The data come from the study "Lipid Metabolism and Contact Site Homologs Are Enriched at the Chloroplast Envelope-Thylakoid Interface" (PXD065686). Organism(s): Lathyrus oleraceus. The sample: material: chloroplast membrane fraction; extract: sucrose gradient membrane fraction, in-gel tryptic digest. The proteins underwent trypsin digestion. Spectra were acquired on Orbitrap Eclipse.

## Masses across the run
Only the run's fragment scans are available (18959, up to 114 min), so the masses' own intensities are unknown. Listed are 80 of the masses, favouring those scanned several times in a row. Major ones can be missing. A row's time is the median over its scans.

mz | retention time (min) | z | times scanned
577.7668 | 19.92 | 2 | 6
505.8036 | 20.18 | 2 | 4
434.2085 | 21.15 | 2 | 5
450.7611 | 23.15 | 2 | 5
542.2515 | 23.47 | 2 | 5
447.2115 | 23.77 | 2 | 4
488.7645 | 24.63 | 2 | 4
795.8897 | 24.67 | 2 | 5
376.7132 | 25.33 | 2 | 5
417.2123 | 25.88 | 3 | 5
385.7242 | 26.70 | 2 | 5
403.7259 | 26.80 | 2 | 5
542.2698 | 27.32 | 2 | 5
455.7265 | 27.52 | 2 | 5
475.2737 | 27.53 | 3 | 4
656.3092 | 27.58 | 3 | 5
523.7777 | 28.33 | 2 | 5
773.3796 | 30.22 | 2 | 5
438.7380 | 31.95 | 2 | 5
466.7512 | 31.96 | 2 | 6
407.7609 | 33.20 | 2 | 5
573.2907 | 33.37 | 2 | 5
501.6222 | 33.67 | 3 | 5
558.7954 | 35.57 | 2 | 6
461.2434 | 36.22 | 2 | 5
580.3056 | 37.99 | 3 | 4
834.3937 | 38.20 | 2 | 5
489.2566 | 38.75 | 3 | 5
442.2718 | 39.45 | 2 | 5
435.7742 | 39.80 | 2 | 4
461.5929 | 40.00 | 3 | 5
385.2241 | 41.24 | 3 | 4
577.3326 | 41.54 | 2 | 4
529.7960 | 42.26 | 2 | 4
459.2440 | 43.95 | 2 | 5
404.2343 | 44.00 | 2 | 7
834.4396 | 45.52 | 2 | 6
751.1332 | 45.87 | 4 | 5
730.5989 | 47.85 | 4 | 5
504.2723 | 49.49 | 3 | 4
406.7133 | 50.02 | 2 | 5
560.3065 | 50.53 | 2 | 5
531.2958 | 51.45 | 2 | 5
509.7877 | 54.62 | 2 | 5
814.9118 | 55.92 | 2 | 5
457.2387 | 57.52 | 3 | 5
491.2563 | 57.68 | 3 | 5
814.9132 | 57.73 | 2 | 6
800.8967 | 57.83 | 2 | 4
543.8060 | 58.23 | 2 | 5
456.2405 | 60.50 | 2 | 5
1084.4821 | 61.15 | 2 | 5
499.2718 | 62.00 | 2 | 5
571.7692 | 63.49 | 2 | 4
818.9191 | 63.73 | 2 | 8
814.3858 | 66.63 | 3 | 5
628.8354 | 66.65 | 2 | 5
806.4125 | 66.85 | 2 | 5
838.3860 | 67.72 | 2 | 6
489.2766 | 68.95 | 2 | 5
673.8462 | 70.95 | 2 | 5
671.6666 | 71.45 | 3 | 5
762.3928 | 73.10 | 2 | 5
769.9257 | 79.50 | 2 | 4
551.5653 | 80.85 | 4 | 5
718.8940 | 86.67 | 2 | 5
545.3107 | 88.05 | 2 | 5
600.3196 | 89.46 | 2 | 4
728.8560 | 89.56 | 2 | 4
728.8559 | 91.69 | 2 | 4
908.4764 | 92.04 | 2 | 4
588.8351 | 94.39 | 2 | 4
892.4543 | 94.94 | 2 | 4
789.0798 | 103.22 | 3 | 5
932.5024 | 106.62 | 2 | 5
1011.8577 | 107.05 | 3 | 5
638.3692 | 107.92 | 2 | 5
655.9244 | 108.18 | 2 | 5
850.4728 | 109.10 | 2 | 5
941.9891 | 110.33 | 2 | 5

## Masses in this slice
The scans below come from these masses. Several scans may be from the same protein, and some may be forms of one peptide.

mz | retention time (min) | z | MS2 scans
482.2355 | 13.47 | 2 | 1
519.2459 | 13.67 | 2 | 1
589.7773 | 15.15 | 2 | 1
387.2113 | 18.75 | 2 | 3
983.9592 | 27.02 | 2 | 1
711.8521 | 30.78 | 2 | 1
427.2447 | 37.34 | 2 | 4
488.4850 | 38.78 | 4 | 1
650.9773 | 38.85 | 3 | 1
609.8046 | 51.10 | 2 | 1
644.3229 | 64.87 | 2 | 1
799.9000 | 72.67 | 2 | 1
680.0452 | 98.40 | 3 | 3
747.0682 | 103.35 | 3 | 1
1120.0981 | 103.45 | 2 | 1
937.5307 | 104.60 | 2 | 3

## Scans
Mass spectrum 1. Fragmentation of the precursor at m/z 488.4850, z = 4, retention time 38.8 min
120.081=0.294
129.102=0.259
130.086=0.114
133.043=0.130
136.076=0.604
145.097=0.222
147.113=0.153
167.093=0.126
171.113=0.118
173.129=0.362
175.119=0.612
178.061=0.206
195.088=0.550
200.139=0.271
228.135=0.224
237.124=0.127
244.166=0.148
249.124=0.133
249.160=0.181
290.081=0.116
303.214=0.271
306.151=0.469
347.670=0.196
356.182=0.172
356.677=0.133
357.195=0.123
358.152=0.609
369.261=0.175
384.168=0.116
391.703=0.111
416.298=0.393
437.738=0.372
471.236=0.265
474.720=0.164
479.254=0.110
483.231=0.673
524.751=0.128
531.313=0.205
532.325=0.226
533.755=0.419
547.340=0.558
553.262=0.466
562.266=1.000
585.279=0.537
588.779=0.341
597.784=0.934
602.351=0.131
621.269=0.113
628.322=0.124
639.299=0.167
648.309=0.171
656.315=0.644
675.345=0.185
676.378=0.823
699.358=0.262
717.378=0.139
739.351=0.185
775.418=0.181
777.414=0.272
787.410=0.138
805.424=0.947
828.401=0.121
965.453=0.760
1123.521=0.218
Hits:
* GHYLNATAGTC[Carbamidomethyl]EEMLKR (firm)
Source protein: Ribulose bisphosphate carboxylase large chain (rbcL, P04717)
Assigned peaks: y1 +R = 175.119; y2 +K = 303.214; y3 +L = 416.298; y4 +M = 547.340; y5 +E = 676.378; y6 +E = 805.424; y7 +C[Carbamidomethyl] = 965.453; y7^2 = 483.231; y8^2 +T = 533.755; y9 +G = 1123.521; y9^2 = 562.266; y10^2 +A = 597.784; y11^2 +T = 648.309; b2 +GH = 195.088; b3 +Y = 358.152; b4 +L = 471.236; b5 +N = 585.279; b6 +A = 656.315; b8 +TA = 828.401; y3-NH3^2 = 200.139; y6-H2O = 787.410; y7-NH3^2 = 474.720; y8-H2O^2 = 524.751; y9-H2O^2 = 553.262; y10-H2O^2 = 588.779; b7-H2O = 739.351; a2 = 167.093; a6 = 628.322; LN internal = 228.135; C[Carbamidomethyl]E internal = 290.081; Imm-C(cam) = 133.043; Imm-Y = 136.076

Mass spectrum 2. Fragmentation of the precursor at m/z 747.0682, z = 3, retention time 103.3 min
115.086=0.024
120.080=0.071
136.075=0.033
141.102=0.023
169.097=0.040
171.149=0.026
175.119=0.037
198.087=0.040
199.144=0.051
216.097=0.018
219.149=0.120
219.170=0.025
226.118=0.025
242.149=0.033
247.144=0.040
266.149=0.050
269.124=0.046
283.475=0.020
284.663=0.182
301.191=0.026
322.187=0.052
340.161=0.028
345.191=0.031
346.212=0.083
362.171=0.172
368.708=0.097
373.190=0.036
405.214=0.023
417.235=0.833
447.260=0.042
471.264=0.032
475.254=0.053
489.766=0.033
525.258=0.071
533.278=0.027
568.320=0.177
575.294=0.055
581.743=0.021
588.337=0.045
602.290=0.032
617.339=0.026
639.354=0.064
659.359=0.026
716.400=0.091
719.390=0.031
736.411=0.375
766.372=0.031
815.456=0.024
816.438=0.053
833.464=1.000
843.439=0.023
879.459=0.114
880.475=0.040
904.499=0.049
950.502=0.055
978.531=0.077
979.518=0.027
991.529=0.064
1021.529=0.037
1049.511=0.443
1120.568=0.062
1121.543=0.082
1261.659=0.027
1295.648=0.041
Hits:
* VFDILQYVAAQSAPPAPPAQR (firm)
Source protein: HVA22-like protein (KIW84_050439, A0A9D4WJW5)
Assigned peaks: y1 +R = 175.119; y4 +PAQ = 471.264; y5 +P = 568.320; y5^2 = 284.663; y6 +A = 639.354; y7 +P = 736.411; y7^2 = 368.708; y8 +P = 833.464; y8^2 = 417.235; y9 +A = 904.499; y10 +S = 991.529; y13 +AAQ = 1261.659; b2 +VF = 247.144; b3 +D = 362.171; b4 +I = 475.254; b5 +L = 588.337; b6 +Q = 716.400; b7 +Y = 879.459; b8 +V = 978.531; y7-NH3 = 719.390; y8-NH3 = 816.438; a2 = 219.149; a4 = 447.260; AP-CO internal = 141.102; AP internal = 169.097; QS-H2O internal = 198.087; QS internal = 216.097; LQ internal = 242.149; APP internal = 266.149; LQY internal = 405.214; Imm-F = 120.080; Imm-Y = 136.075

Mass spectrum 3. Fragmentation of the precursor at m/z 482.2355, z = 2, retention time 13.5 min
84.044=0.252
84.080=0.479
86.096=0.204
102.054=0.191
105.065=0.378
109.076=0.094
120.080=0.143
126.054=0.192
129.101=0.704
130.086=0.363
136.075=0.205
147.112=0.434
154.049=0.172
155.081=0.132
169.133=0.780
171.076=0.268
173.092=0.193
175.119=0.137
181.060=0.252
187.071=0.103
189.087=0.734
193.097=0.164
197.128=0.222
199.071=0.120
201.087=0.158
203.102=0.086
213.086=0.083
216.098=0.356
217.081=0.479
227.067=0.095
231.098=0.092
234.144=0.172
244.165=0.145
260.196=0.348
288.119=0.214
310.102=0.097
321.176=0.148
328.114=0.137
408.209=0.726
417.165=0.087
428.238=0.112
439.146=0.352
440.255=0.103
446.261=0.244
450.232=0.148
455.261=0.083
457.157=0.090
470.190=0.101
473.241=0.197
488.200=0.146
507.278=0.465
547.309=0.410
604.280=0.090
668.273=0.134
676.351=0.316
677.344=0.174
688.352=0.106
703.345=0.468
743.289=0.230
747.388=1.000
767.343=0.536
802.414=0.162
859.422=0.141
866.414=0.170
Hits:
* SQ[Deamidated]AETGEIK (firm)
Source protein: Ribulose bisphosphate carboxylase large chain (rbcL, P04717)
Assigned peaks: y1 +K = 147.112; y2 +I = 260.196; y4 +GE = 446.261; y5 +T = 547.309; y6 +E = 676.351; y7 +A = 747.388; b2 +SQ[Deamidated] = 217.081; b3 +A = 288.119; b4 +E = 417.165; y1-H2O = 129.101; y1-NH3 = 130.086; b2-H2O = 199.071; a2 = 189.087; Imm-E-H2O = 84.044; Imm-K-NH3 = 84.080; Imm-L/I = 86.096; Imm-E = 102.054

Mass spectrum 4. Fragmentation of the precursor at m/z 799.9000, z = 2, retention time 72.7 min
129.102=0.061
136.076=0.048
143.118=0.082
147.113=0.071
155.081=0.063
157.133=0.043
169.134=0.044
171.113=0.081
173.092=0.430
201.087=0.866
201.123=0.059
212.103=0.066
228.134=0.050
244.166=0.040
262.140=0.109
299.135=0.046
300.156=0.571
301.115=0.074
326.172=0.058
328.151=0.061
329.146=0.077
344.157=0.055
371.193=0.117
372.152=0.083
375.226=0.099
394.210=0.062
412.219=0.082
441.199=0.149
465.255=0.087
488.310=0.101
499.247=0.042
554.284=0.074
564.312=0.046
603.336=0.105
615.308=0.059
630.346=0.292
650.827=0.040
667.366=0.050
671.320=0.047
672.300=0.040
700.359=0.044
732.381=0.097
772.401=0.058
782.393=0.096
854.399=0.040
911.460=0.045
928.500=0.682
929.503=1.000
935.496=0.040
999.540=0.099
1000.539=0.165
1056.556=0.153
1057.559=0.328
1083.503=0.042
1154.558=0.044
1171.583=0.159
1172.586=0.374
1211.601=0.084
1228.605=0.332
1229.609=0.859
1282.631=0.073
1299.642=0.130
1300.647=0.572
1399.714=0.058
Hits:
* EAVALM[Oxidation]YKQC[Carbamidomethyl]LEK (good)
Source protein: NAB domain-containing protein (KIW84_065566, A0A9D4WER8)
Assigned peaks: y1 +K = 147.113; y9 = 1228.605; y10 +A = 1299.642; b2 +EA = 201.087; b3 +V = 300.156; b4 +A = 371.193; y1-H2O = 129.102; y6-H2O^2 = 394.210; a2 = 173.092; Imm-Y = 136.076

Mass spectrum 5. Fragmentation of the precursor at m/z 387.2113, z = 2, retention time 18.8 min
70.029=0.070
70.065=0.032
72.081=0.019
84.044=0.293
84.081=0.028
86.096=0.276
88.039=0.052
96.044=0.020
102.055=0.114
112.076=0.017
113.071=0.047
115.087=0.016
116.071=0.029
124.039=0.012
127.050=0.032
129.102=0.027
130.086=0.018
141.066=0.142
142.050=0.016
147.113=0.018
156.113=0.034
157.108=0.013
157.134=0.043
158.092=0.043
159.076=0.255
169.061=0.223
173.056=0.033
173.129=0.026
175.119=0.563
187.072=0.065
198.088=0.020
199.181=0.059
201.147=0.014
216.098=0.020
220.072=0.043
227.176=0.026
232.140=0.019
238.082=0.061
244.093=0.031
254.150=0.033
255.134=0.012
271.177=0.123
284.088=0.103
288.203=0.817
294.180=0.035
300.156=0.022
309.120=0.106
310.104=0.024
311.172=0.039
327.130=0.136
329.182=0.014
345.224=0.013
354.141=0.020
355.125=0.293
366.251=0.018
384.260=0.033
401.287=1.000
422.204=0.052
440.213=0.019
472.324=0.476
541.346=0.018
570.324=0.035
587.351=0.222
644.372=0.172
Hits:
* EGN[Deamidated]AIIR (firm)
Source protein: Ribulose bisphosphate carboxylase large chain (rbcL, P04717)
Assigned peaks: y1 +R = 175.119; y2 +I = 288.203; y3 +I = 401.287; y4 +A = 472.324; y5 +N[Deamidated] = 587.351; y5^2 = 294.180; y6 +G = 644.372; b2 +EG = 187.072; y1-H2O = 157.108; y1-NH3 = 158.092; y2-NH3 = 271.177; y3-NH3 = 384.260; y5-NH3 = 570.324; b2-H2O = 169.061; b3-H2O = 284.088; b4-H2O = 355.125; a1 = 102.055; a2 = 159.076; GN[Deamidated] internal = 173.056; II-CO internal = 199.181; II internal = 227.176; GN[Deamidated]A internal = 244.093; N[Deamidated]AI internal = 300.156; Imm-E-H2O = 84.044; Imm-L/I = 86.096

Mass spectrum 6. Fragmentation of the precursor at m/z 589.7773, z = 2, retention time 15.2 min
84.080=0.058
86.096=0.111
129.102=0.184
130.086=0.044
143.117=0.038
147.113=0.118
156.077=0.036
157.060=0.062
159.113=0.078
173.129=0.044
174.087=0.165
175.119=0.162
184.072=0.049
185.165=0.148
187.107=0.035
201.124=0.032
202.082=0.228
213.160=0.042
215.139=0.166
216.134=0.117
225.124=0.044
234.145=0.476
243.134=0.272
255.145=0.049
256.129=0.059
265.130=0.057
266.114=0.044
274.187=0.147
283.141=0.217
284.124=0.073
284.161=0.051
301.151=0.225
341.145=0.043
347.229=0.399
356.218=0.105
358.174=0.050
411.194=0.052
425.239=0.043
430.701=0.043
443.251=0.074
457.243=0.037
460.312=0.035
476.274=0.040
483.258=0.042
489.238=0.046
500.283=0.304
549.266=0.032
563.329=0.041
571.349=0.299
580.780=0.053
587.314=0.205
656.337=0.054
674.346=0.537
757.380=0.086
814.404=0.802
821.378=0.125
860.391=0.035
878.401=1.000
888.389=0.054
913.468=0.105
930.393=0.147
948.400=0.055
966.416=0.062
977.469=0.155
Hits:
* NSVGM[Oxidation]SSPEVR (firm)
Source protein: Uncharacterized protein (KIW84_040967, A0A9D4XBI3)
Assigned peaks: y1 +R = 175.119; y2 +V = 274.187; y4 +PE = 500.283; y5 +S = 587.314; y6 +S = 674.346; y7 +M[Oxidation] = 821.378; y7^2 = 411.194; y8 +G = 878.401; y9 +V = 977.469; y9^2 = 489.238; b2 +NS = 202.082; b3 +V = 301.151; b4 +G = 358.174; y4-NH3 = 483.258; y6-H2O = 656.337; y7-CH4SO = 757.380; y8-CH4SO = 814.404; y8-H2O = 860.391; y8-H2O^2 = 430.701; y9-CH4SO = 913.468; y9-CH4SO^2 = 457.243; b2-H2O = 184.072; b3-H2O = 283.141; b3-NH3 = 284.124; b4-NH3 = 341.145; a2 = 174.087; SV-CO internal = 159.113; SV internal = 187.107

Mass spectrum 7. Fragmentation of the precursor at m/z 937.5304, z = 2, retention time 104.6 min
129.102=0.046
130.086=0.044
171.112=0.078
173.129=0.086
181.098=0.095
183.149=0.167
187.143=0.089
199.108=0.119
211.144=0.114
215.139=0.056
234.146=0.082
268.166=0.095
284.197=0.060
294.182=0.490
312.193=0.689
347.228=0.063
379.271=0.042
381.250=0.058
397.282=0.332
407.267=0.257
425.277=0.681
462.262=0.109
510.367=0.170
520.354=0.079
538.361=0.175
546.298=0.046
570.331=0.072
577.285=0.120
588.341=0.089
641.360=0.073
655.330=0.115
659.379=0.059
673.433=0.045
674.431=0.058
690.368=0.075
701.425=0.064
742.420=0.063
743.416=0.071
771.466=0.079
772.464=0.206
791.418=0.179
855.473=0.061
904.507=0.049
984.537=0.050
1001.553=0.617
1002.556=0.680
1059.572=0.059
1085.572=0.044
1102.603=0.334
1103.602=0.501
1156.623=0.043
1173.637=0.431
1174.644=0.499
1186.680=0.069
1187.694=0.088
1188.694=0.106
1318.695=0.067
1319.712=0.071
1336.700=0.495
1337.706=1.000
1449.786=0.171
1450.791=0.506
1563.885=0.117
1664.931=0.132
Hits:
* LPTIIYATPITLDDLSK (firm)
Source protein: Variant 2, ABC transporter G member 7 (KIW84_065945, A0A9D5AB04)
Assigned peaks: y2 +SK = 234.146; y3 +L = 347.228; y4 +D = 462.262; y5 +D = 577.285; y6 +L = 690.368; y7 +T = 791.418; y8 +I = 904.507; y9 +P = 1001.553; y10 +T = 1102.603; y11 +A = 1173.637; y12 +Y = 1336.700; y13 +I = 1449.786; b2 +LP = 211.144; b3 +T = 312.193; b4 +I = 425.277; b5 +I = 538.361; b6 +Y = 701.425; b7 +A = 772.464; y1-H2O = 129.102; y1-NH3 = 130.086; y10-NH3 = 1085.572; y12-H2O = 1318.695; b3-H2O = 294.182; b4-H2O = 407.267; b5-H2O = 520.354; a2 = 183.149; a3 = 284.197; a4 = 397.282; a5 = 510.367; a6 = 673.433; PT-CO internal = 171.112; PT-H2O internal = 181.098; TI-CO internal = 187.143; PT internal = 199.108; TI internal = 215.139; PTIIY internal = 588.341; PITLDD internal = 655.330; PTIIYA internal = 659.379; y9 isotope = 1002.556; y11 isotope = 1174.644

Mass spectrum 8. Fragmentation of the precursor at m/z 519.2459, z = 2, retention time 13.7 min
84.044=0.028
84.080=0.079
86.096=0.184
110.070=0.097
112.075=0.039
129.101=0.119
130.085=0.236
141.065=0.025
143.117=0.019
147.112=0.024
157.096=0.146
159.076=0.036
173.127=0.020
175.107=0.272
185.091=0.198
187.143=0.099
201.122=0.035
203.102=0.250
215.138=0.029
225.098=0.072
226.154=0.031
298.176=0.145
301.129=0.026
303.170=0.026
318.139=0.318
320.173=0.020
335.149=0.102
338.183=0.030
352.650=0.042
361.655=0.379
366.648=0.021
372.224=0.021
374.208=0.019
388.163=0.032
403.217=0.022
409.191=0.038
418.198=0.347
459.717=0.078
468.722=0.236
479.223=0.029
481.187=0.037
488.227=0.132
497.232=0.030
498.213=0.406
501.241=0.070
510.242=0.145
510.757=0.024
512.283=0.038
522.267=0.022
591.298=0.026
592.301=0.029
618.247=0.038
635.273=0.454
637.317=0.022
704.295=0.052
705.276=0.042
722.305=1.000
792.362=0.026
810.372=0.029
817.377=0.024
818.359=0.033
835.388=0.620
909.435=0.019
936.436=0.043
Hits:
* TTLSHYC[Carbamidomethyl]R (firm)
Source protein: Ribulose bisphosphate carboxylase large chain (rbcL, P04717)
Assigned peaks: y2 +C[Carbamidomethyl]R = 335.149; y3 +Y = 498.213; y4 +H = 635.273; y4^2 = 318.139; y5 +S = 722.305; y5^2 = 361.655; y6 +L = 835.388; y6^2 = 418.198; y7 +T = 936.436; y7^2 = 468.722; b2 +TT = 203.102; b4 +LS = 403.217; y3-NH3 = 481.187; y4-NH3 = 618.247; y5-H2O = 704.295; y5-NH3 = 705.276; y5-H2O^2 = 352.650; y6-H2O = 817.377; y6-NH3 = 818.359; y6-H2O^2 = 409.191; y7-H2O^2 = 459.717; b2-H2O = 185.091; b3-H2O = 298.176; b5-H2O = 522.267; a2 = 175.107; p-H2O^2 = 510.242; LS-CO internal = 173.127; TL-CO internal = 187.143; LS internal = 201.122; TL internal = 215.138; SH internal = 225.098; HY internal = 301.129; LSH-H2O internal = 320.173; LSH internal = 338.183; SHY internal = 388.163; Imm-L/I = 86.096; Imm-H = 110.070

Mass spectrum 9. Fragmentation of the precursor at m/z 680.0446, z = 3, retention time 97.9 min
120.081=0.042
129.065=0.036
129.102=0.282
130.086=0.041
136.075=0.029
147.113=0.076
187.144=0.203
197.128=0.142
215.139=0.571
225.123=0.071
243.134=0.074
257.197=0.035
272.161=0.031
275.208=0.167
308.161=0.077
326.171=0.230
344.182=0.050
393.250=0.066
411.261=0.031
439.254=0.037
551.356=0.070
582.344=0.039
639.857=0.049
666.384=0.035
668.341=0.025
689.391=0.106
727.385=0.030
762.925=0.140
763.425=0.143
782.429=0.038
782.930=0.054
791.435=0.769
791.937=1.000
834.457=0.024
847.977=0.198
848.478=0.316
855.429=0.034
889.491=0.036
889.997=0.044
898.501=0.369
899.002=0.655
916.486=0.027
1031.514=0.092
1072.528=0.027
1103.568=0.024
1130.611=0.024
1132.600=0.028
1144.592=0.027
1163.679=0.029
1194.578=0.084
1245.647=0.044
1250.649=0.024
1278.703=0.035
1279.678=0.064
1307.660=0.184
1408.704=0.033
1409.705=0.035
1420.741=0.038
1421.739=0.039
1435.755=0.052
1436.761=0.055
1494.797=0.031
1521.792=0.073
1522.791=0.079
Hits:
* EITLGFVDLLRDDYIKK (firm)
Source protein: Ribulose bisphosphate carboxylase large chain (rbcL, P04717)
Assigned peaks: y1 +K = 147.113; y2 +K = 275.208; y4 +YI = 551.356; y5 +D = 666.384; y9 = 1163.679; y9^2 = 582.344; y10 +D = 1278.703; y10^2 = 639.857; y11^2 +V = 689.391; y12^2 +F = 762.925; y13^2 +G = 791.435; y14^2 +L = 847.977; y15^2 +T = 898.501; b2 +EI = 243.134; b3 +T = 344.182; y1-H2O = 129.102; y1-NH3 = 130.086; y2-H2O = 257.197; y13-H2O^2 = 782.429; y13-NH3^2 = 782.930; y15-H2O^2 = 889.491; b2-H2O = 225.123; b3-H2O = 326.171; b4-H2O = 439.254; a2 = 215.139; TLG internal = 272.161; Imm-F = 120.081; Imm-Y = 136.075; y12^2 isotope = 763.425; y13^2 isotope = 791.937; y14^2 isotope = 848.478; y15-H2O^2 isotope = 889.997; y15^2 isotope = 899.002

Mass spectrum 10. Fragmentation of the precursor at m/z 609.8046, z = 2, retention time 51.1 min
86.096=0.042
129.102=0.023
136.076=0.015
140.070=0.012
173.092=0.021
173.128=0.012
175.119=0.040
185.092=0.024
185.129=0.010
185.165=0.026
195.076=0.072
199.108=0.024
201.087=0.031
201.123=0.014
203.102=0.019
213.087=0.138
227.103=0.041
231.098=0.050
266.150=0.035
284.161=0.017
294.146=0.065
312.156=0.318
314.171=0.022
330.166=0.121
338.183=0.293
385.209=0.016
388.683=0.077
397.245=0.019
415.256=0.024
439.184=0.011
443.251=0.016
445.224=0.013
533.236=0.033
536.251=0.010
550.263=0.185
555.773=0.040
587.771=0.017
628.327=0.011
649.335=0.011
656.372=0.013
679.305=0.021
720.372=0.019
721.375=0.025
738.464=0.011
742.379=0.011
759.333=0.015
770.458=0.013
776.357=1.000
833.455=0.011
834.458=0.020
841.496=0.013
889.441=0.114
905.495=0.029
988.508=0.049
Hits:
* ETVIPEPDYR (firm)
Source protein: DUF3119 family protein (KIW84_041343, A0A9D4X9G4)
Assigned peaks: y1 +R = 175.119; y2 +Y = 338.183; y4 +PD = 550.263; y5 +E = 679.305; y6 +P = 776.357; y6^2 = 388.683; y7 +I = 889.441; y7^2 = 445.224; y8 +V = 988.508; b2 +ET = 231.098; b3 +V = 330.166; b4 +I = 443.251; y4-NH3 = 533.236; y6-NH3 = 759.333; b2-H2O = 213.087; b3-H2O = 312.156; a2 = 203.102; a4 = 415.256; TV-CO internal = 173.128; PE-CO internal = 199.108; TV internal = 201.123; PE internal = 227.103; PEPD internal = 439.184; Imm-L/I = 86.096; Imm-Y = 136.076
Further peaks fit a co-eluting peptide: AEIALALNQM[Oxidation]K (2+), giving b2 = 201.087; b3 = 314.171; b4 = 385.209; y4 = 536.251; y5 = 649.335; y6 = 720.372; y7 = 833.455

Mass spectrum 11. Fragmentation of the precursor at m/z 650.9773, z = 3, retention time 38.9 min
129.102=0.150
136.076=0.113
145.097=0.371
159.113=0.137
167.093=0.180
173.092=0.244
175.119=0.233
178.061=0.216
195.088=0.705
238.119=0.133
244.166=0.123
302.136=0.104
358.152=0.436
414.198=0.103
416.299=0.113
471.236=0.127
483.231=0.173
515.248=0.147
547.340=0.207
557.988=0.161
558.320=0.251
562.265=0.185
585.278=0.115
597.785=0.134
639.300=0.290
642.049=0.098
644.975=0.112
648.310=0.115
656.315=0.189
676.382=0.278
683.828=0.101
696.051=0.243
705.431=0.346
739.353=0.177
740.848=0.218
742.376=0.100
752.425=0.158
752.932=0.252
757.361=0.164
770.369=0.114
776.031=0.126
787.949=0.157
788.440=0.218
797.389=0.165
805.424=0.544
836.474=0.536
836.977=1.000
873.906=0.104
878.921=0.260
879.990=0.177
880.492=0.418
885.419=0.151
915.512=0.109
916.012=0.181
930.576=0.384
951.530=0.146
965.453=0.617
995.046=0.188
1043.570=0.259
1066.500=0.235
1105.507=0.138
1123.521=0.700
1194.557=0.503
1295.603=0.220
The same neutral mass as scan 1, at another charge and at about the same time. Recurring here: that scan's y5, y6, y7, y7^2, y9, y9^2, y10^2 and y11^2.
Hits:
* GHYLNATAGTC[Carbamidomethyl]EEMLKR (firm)
Source protein: Ribulose bisphosphate carboxylase large chain (rbcL, P04717)
Assigned peaks: y1 +R = 175.119; y3 +LK = 416.299; y4 +M = 547.340; y5 +E = 676.382; y6 +E = 805.424; y7 +C[Carbamidomethyl] = 965.453; y7^2 = 483.231; y8 +T = 1066.500; y9 +G = 1123.521; y9^2 = 562.265; y10 +A = 1194.557; y10^2 = 597.785; y11 +T = 1295.603; y11^2 = 648.310; y12^2 +A = 683.828; y13^2 +N = 740.848; y14^2 +L = 797.389; y15^2 +Y = 878.921; b2 +GH = 195.088; b3 +Y = 358.152; b4 +L = 471.236; b5 +N = 585.278; b6 +A = 656.315; b7 +T = 757.361; b9 +AG = 885.419; y9-H2O = 1105.507; b7-H2O = 739.353; a2 = 167.093; p-H2O^3 = 644.975; AT-CO internal = 145.097; AT internal = 173.092; Imm-Y = 136.076

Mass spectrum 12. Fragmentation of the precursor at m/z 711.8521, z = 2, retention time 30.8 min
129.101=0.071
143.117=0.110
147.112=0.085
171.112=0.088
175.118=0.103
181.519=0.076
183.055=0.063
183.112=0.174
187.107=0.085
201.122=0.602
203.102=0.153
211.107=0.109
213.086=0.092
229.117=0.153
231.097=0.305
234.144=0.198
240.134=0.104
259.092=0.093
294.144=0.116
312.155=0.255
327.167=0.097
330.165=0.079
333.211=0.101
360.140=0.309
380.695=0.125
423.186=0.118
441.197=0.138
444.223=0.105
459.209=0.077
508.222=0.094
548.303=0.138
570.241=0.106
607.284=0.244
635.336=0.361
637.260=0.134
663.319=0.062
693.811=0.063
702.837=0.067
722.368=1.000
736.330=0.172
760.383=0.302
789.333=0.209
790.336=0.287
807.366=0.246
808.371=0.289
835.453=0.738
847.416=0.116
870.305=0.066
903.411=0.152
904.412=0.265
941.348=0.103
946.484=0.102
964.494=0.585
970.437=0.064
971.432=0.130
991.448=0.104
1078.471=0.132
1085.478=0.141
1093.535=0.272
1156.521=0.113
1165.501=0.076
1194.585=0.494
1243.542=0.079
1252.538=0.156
Hits:
* EVTEELSSSQVSK (firm)
Source protein: HVA22-like protein (KIW84_050439, A0A9D4WJW5)
Assigned peaks: y1 +K = 147.112; y2 +S = 234.144; y3 +V = 333.211; y5 +SQ = 548.303; y6 +S = 635.336; y7 +S = 722.368; y8 +L = 835.453; y9 +E = 964.494; y10 +E = 1093.535; y11 +T = 1194.585; b2 +EV = 229.117; b3 +T = 330.165; b4 +E = 459.209; y1-H2O = 129.101; y9-H2O = 946.484; b2-H2O = 211.107; b3-H2O = 312.155; b4-H2O = 441.197; b5-H2O = 570.241; a2 = 201.122; VS internal = 187.107; TE-CO internal = 203.102; TE-H2O internal = 213.086; TE internal = 231.097; EE internal = 259.092; TEE internal = 360.140

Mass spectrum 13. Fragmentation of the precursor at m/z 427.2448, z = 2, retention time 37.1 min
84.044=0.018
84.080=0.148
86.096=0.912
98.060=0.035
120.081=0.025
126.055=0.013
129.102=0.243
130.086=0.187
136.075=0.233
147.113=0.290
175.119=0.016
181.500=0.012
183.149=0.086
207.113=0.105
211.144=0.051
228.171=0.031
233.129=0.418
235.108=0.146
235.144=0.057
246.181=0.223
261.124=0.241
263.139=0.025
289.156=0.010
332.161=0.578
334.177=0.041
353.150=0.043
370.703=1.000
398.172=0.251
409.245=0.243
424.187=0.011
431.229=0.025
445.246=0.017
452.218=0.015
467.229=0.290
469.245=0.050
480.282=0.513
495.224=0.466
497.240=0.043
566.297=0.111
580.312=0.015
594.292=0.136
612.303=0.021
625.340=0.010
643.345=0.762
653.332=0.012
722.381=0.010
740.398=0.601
Hits:
* IPYAYVK (firm)
Source protein: Ribulose bisphosphate carboxylase large chain (rbcL, P04717)
Assigned peaks: y1 +K = 147.113; y2 +V = 246.181; y3 +Y = 409.245; y4 +A = 480.282; y5 +Y = 643.345; y6 +P = 740.398; y6^2 = 370.703; b2 +IP = 211.144; b4 +YA = 445.246; y1-H2O = 129.102; y1-NH3 = 130.086; y2-H2O = 228.171; a2 = 183.149; YA-CO internal = 207.113; PY-CO internal = 233.129; YA internal = 235.108; YV-CO internal = 235.144; PY internal = 261.124; YV internal = 263.139; PYA internal = 332.161; AYV internal = 334.177; YAY internal = 398.172; PYAY internal = 495.224; YAYV internal = 497.240; PYAYV internal = 594.292; Imm-K-NH3 = 84.080; Imm-L/I = 86.096; Imm-Y = 136.075

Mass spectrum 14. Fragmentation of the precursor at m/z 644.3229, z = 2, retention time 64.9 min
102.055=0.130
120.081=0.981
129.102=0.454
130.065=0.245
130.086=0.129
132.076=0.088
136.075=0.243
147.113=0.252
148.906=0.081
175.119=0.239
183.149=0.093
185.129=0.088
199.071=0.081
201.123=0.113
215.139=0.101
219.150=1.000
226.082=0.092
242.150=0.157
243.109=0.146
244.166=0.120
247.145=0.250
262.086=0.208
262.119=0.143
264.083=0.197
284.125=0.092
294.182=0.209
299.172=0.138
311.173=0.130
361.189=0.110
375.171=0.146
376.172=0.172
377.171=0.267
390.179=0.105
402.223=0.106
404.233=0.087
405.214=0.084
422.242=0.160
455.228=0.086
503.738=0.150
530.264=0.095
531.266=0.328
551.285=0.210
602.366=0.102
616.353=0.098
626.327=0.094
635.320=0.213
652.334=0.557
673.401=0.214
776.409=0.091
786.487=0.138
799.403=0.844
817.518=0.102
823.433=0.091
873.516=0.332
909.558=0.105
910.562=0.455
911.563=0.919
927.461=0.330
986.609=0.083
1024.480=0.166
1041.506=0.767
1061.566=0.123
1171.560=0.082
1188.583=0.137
Hits:
* VFNQFTEQFK (firm)
Source protein: UDP-sulfoquinovose synthase (KIW84_032577, A0A9D5AYW1)
Assigned peaks: y1 +K = 147.113; y2 +F = 294.182; y3 +Q = 422.242; y4 +E = 551.285; y5 +T = 652.334; y6 +F = 799.403; y7 +Q = 927.461; y8 +N = 1041.506; y9 +F = 1188.583; b2 +VF = 247.145; b3 +N = 361.189; y1-H2O = 129.102; y1-NH3 = 130.086; y3-H2O = 404.233; y3-NH3 = 405.214; y7-H2O^2 = 455.228; y8-NH3 = 1024.480; a2 = 219.150; p-H2O^2 = 635.320; NQ internal = 243.109; FN internal = 262.119; FNQ internal = 390.179; Imm-E = 102.055; Imm-F = 120.081

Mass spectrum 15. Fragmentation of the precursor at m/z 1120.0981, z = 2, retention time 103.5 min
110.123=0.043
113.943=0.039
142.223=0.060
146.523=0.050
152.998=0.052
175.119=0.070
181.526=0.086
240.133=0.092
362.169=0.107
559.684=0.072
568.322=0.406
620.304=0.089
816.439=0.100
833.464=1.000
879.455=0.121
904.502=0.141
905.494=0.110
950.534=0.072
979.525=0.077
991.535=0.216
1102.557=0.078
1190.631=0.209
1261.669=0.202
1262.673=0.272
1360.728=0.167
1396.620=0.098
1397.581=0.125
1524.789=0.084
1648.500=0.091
The same neutral mass as scan 2, in a different charge state and at about the same time. Recurring here: that scan's b3, b7, y1, y5, y8, y9, y10 and y13.
Hits:
* VFDILQYVAAQSAPPAPPAQR (good)
Source protein: HVA22-like protein (KIW84_050439, A0A9D4WJW5)
Assigned peaks: y1 +R = 175.119; y5 = 568.322; y8 +PPA = 833.464; y9 +A = 904.502; y10 +S = 991.535; y12 +AQ = 1190.631; y13 +A = 1261.669; y14 +V = 1360.728; b3 +VFD = 362.169; b7 = 879.455; y8-NH3 = 816.439; y11-NH3 = 1102.557; y13 isotope = 1262.673

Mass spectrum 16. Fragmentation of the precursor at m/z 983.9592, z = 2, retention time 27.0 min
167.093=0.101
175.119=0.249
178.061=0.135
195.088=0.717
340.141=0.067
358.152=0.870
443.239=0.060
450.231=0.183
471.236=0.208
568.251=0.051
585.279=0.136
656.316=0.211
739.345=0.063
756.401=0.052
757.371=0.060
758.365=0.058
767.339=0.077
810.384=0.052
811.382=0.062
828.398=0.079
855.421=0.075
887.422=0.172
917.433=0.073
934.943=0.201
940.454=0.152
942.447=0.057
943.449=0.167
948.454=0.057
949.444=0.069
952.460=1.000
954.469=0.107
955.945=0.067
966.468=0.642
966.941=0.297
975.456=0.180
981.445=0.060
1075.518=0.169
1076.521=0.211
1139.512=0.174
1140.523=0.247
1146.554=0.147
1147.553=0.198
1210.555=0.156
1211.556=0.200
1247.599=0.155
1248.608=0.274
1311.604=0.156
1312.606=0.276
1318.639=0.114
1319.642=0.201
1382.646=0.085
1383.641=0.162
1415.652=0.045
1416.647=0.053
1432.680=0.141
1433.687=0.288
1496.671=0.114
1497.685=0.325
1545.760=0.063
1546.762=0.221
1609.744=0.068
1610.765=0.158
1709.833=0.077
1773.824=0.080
Relative to scan 1, the neutral mass is about 15.99 Da heavier. The peaks in common include that scan's b2, b3, b4, b5, b6, b8 and y1. Moved by the same mass: that scan's y7 to 981.445, y9 to 1139.512.
Hits:
* GHYLNATAGTC[Carbamidomethyl]EEM[Oxidation]LKR (firm)
Source protein: Ribulose bisphosphate carboxylase large chain (rbcL, P04717)
Assigned peaks: y1 +R = 175.119; y7 = 981.445; y9 +GT = 1139.512; y10 +A = 1210.555; y11 +T = 1311.604; y12 +A = 1382.646; y13 +N = 1496.671; b2 +GH = 195.088; b3 +Y = 358.152; b4 +L = 471.236; b5 +N = 585.279; b6 +A = 656.316; b7 +T = 757.371; b8 +A = 828.398; y9-CH4SO = 1075.518; y10-CH4SO = 1146.554; y11-CH4SO = 1247.599; y12-CH4SO = 1318.639; y13-CH4SO = 1432.680; y14-CH4SO = 1545.760; b3-H2O = 340.141; b5-NH3 = 568.251; b7-H2O = 739.345; b8-H2O = 810.384; b8-NH3 = 811.382; a2 = 167.093; a4 = 443.239; p-NH3^2 = 975.456; y9-CH4SO isotope = 1076.521; y9 isotope = 1140.523; y10-CH4SO isotope = 1147.553; y10 isotope = 1211.556

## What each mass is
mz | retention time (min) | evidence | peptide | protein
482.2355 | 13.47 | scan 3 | SQ[Deamidated]AETGEIK | rbcL
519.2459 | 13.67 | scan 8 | TTLSHYC[Carbamidomethyl]R | rbcL
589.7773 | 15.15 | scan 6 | NSVGM[Oxidation]SSPEVR | Uncharacterized protein (A0A9D4XBI3)
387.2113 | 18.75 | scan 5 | EGN[Deamidated]AIIR | rbcL
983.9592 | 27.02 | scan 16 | GHYLNATAGTC[Carbamidomethyl]EEM[Oxidation]LKR | rbcL
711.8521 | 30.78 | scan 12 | EVTEELSSSQVSK | HVA22-like protein (A0A9D4WJW5)
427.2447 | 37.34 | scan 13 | IPYAYVK | rbcL
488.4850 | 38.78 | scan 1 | GHYLNATAGTC[Carbamidomethyl]EEMLKR | rbcL
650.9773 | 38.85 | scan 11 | GHYLNATAGTC[Carbamidomethyl]EEMLKR | rbcL
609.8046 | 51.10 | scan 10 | ETVIPEPDYR | DUF3119 family protein (A0A9D4X9G4)
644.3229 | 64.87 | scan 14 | VFNQFTEQFK | UDP-sulfoquinovose synthase (A0A9D5AYW1)
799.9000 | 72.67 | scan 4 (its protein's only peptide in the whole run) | EAVALM[Oxidation]YKQC[Carbamidomethyl]LEK | NAB domain-containing protein (A0A9D4WER8) (rests on one peptide)
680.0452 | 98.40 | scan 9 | EITLGFVDLLRDDYIKK | rbcL
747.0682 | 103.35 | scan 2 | VFDILQYVAAQSAPPAPPAQR | HVA22-like protein (A0A9D4WJW5)
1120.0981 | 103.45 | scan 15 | VFDILQYVAAQSAPPAPPAQR | HVA22-like protein (A0A9D4WJW5)
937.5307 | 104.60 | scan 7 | LPTIIYATPITLDDLSK | Variant 2, ABC transporter G member 7 (A0A9D5AB04)

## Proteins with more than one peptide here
- Scans 1, 3, 5, 8, 9, 11, 13 and 16: 6 peptides of Ribulose bisphosphate carboxylase large chain (rbcL, P04717). These scans cover residues 140-146, 228-253, 278-285, 340-356 and 440-446 of its 475 residues.
- Scans 2, 12 and 15: 2 peptides of HVA22-like protein (KIW84_050439, A0A9D4WJW5). These scans cover residues 135-155 and 198-210 of its 284 residues.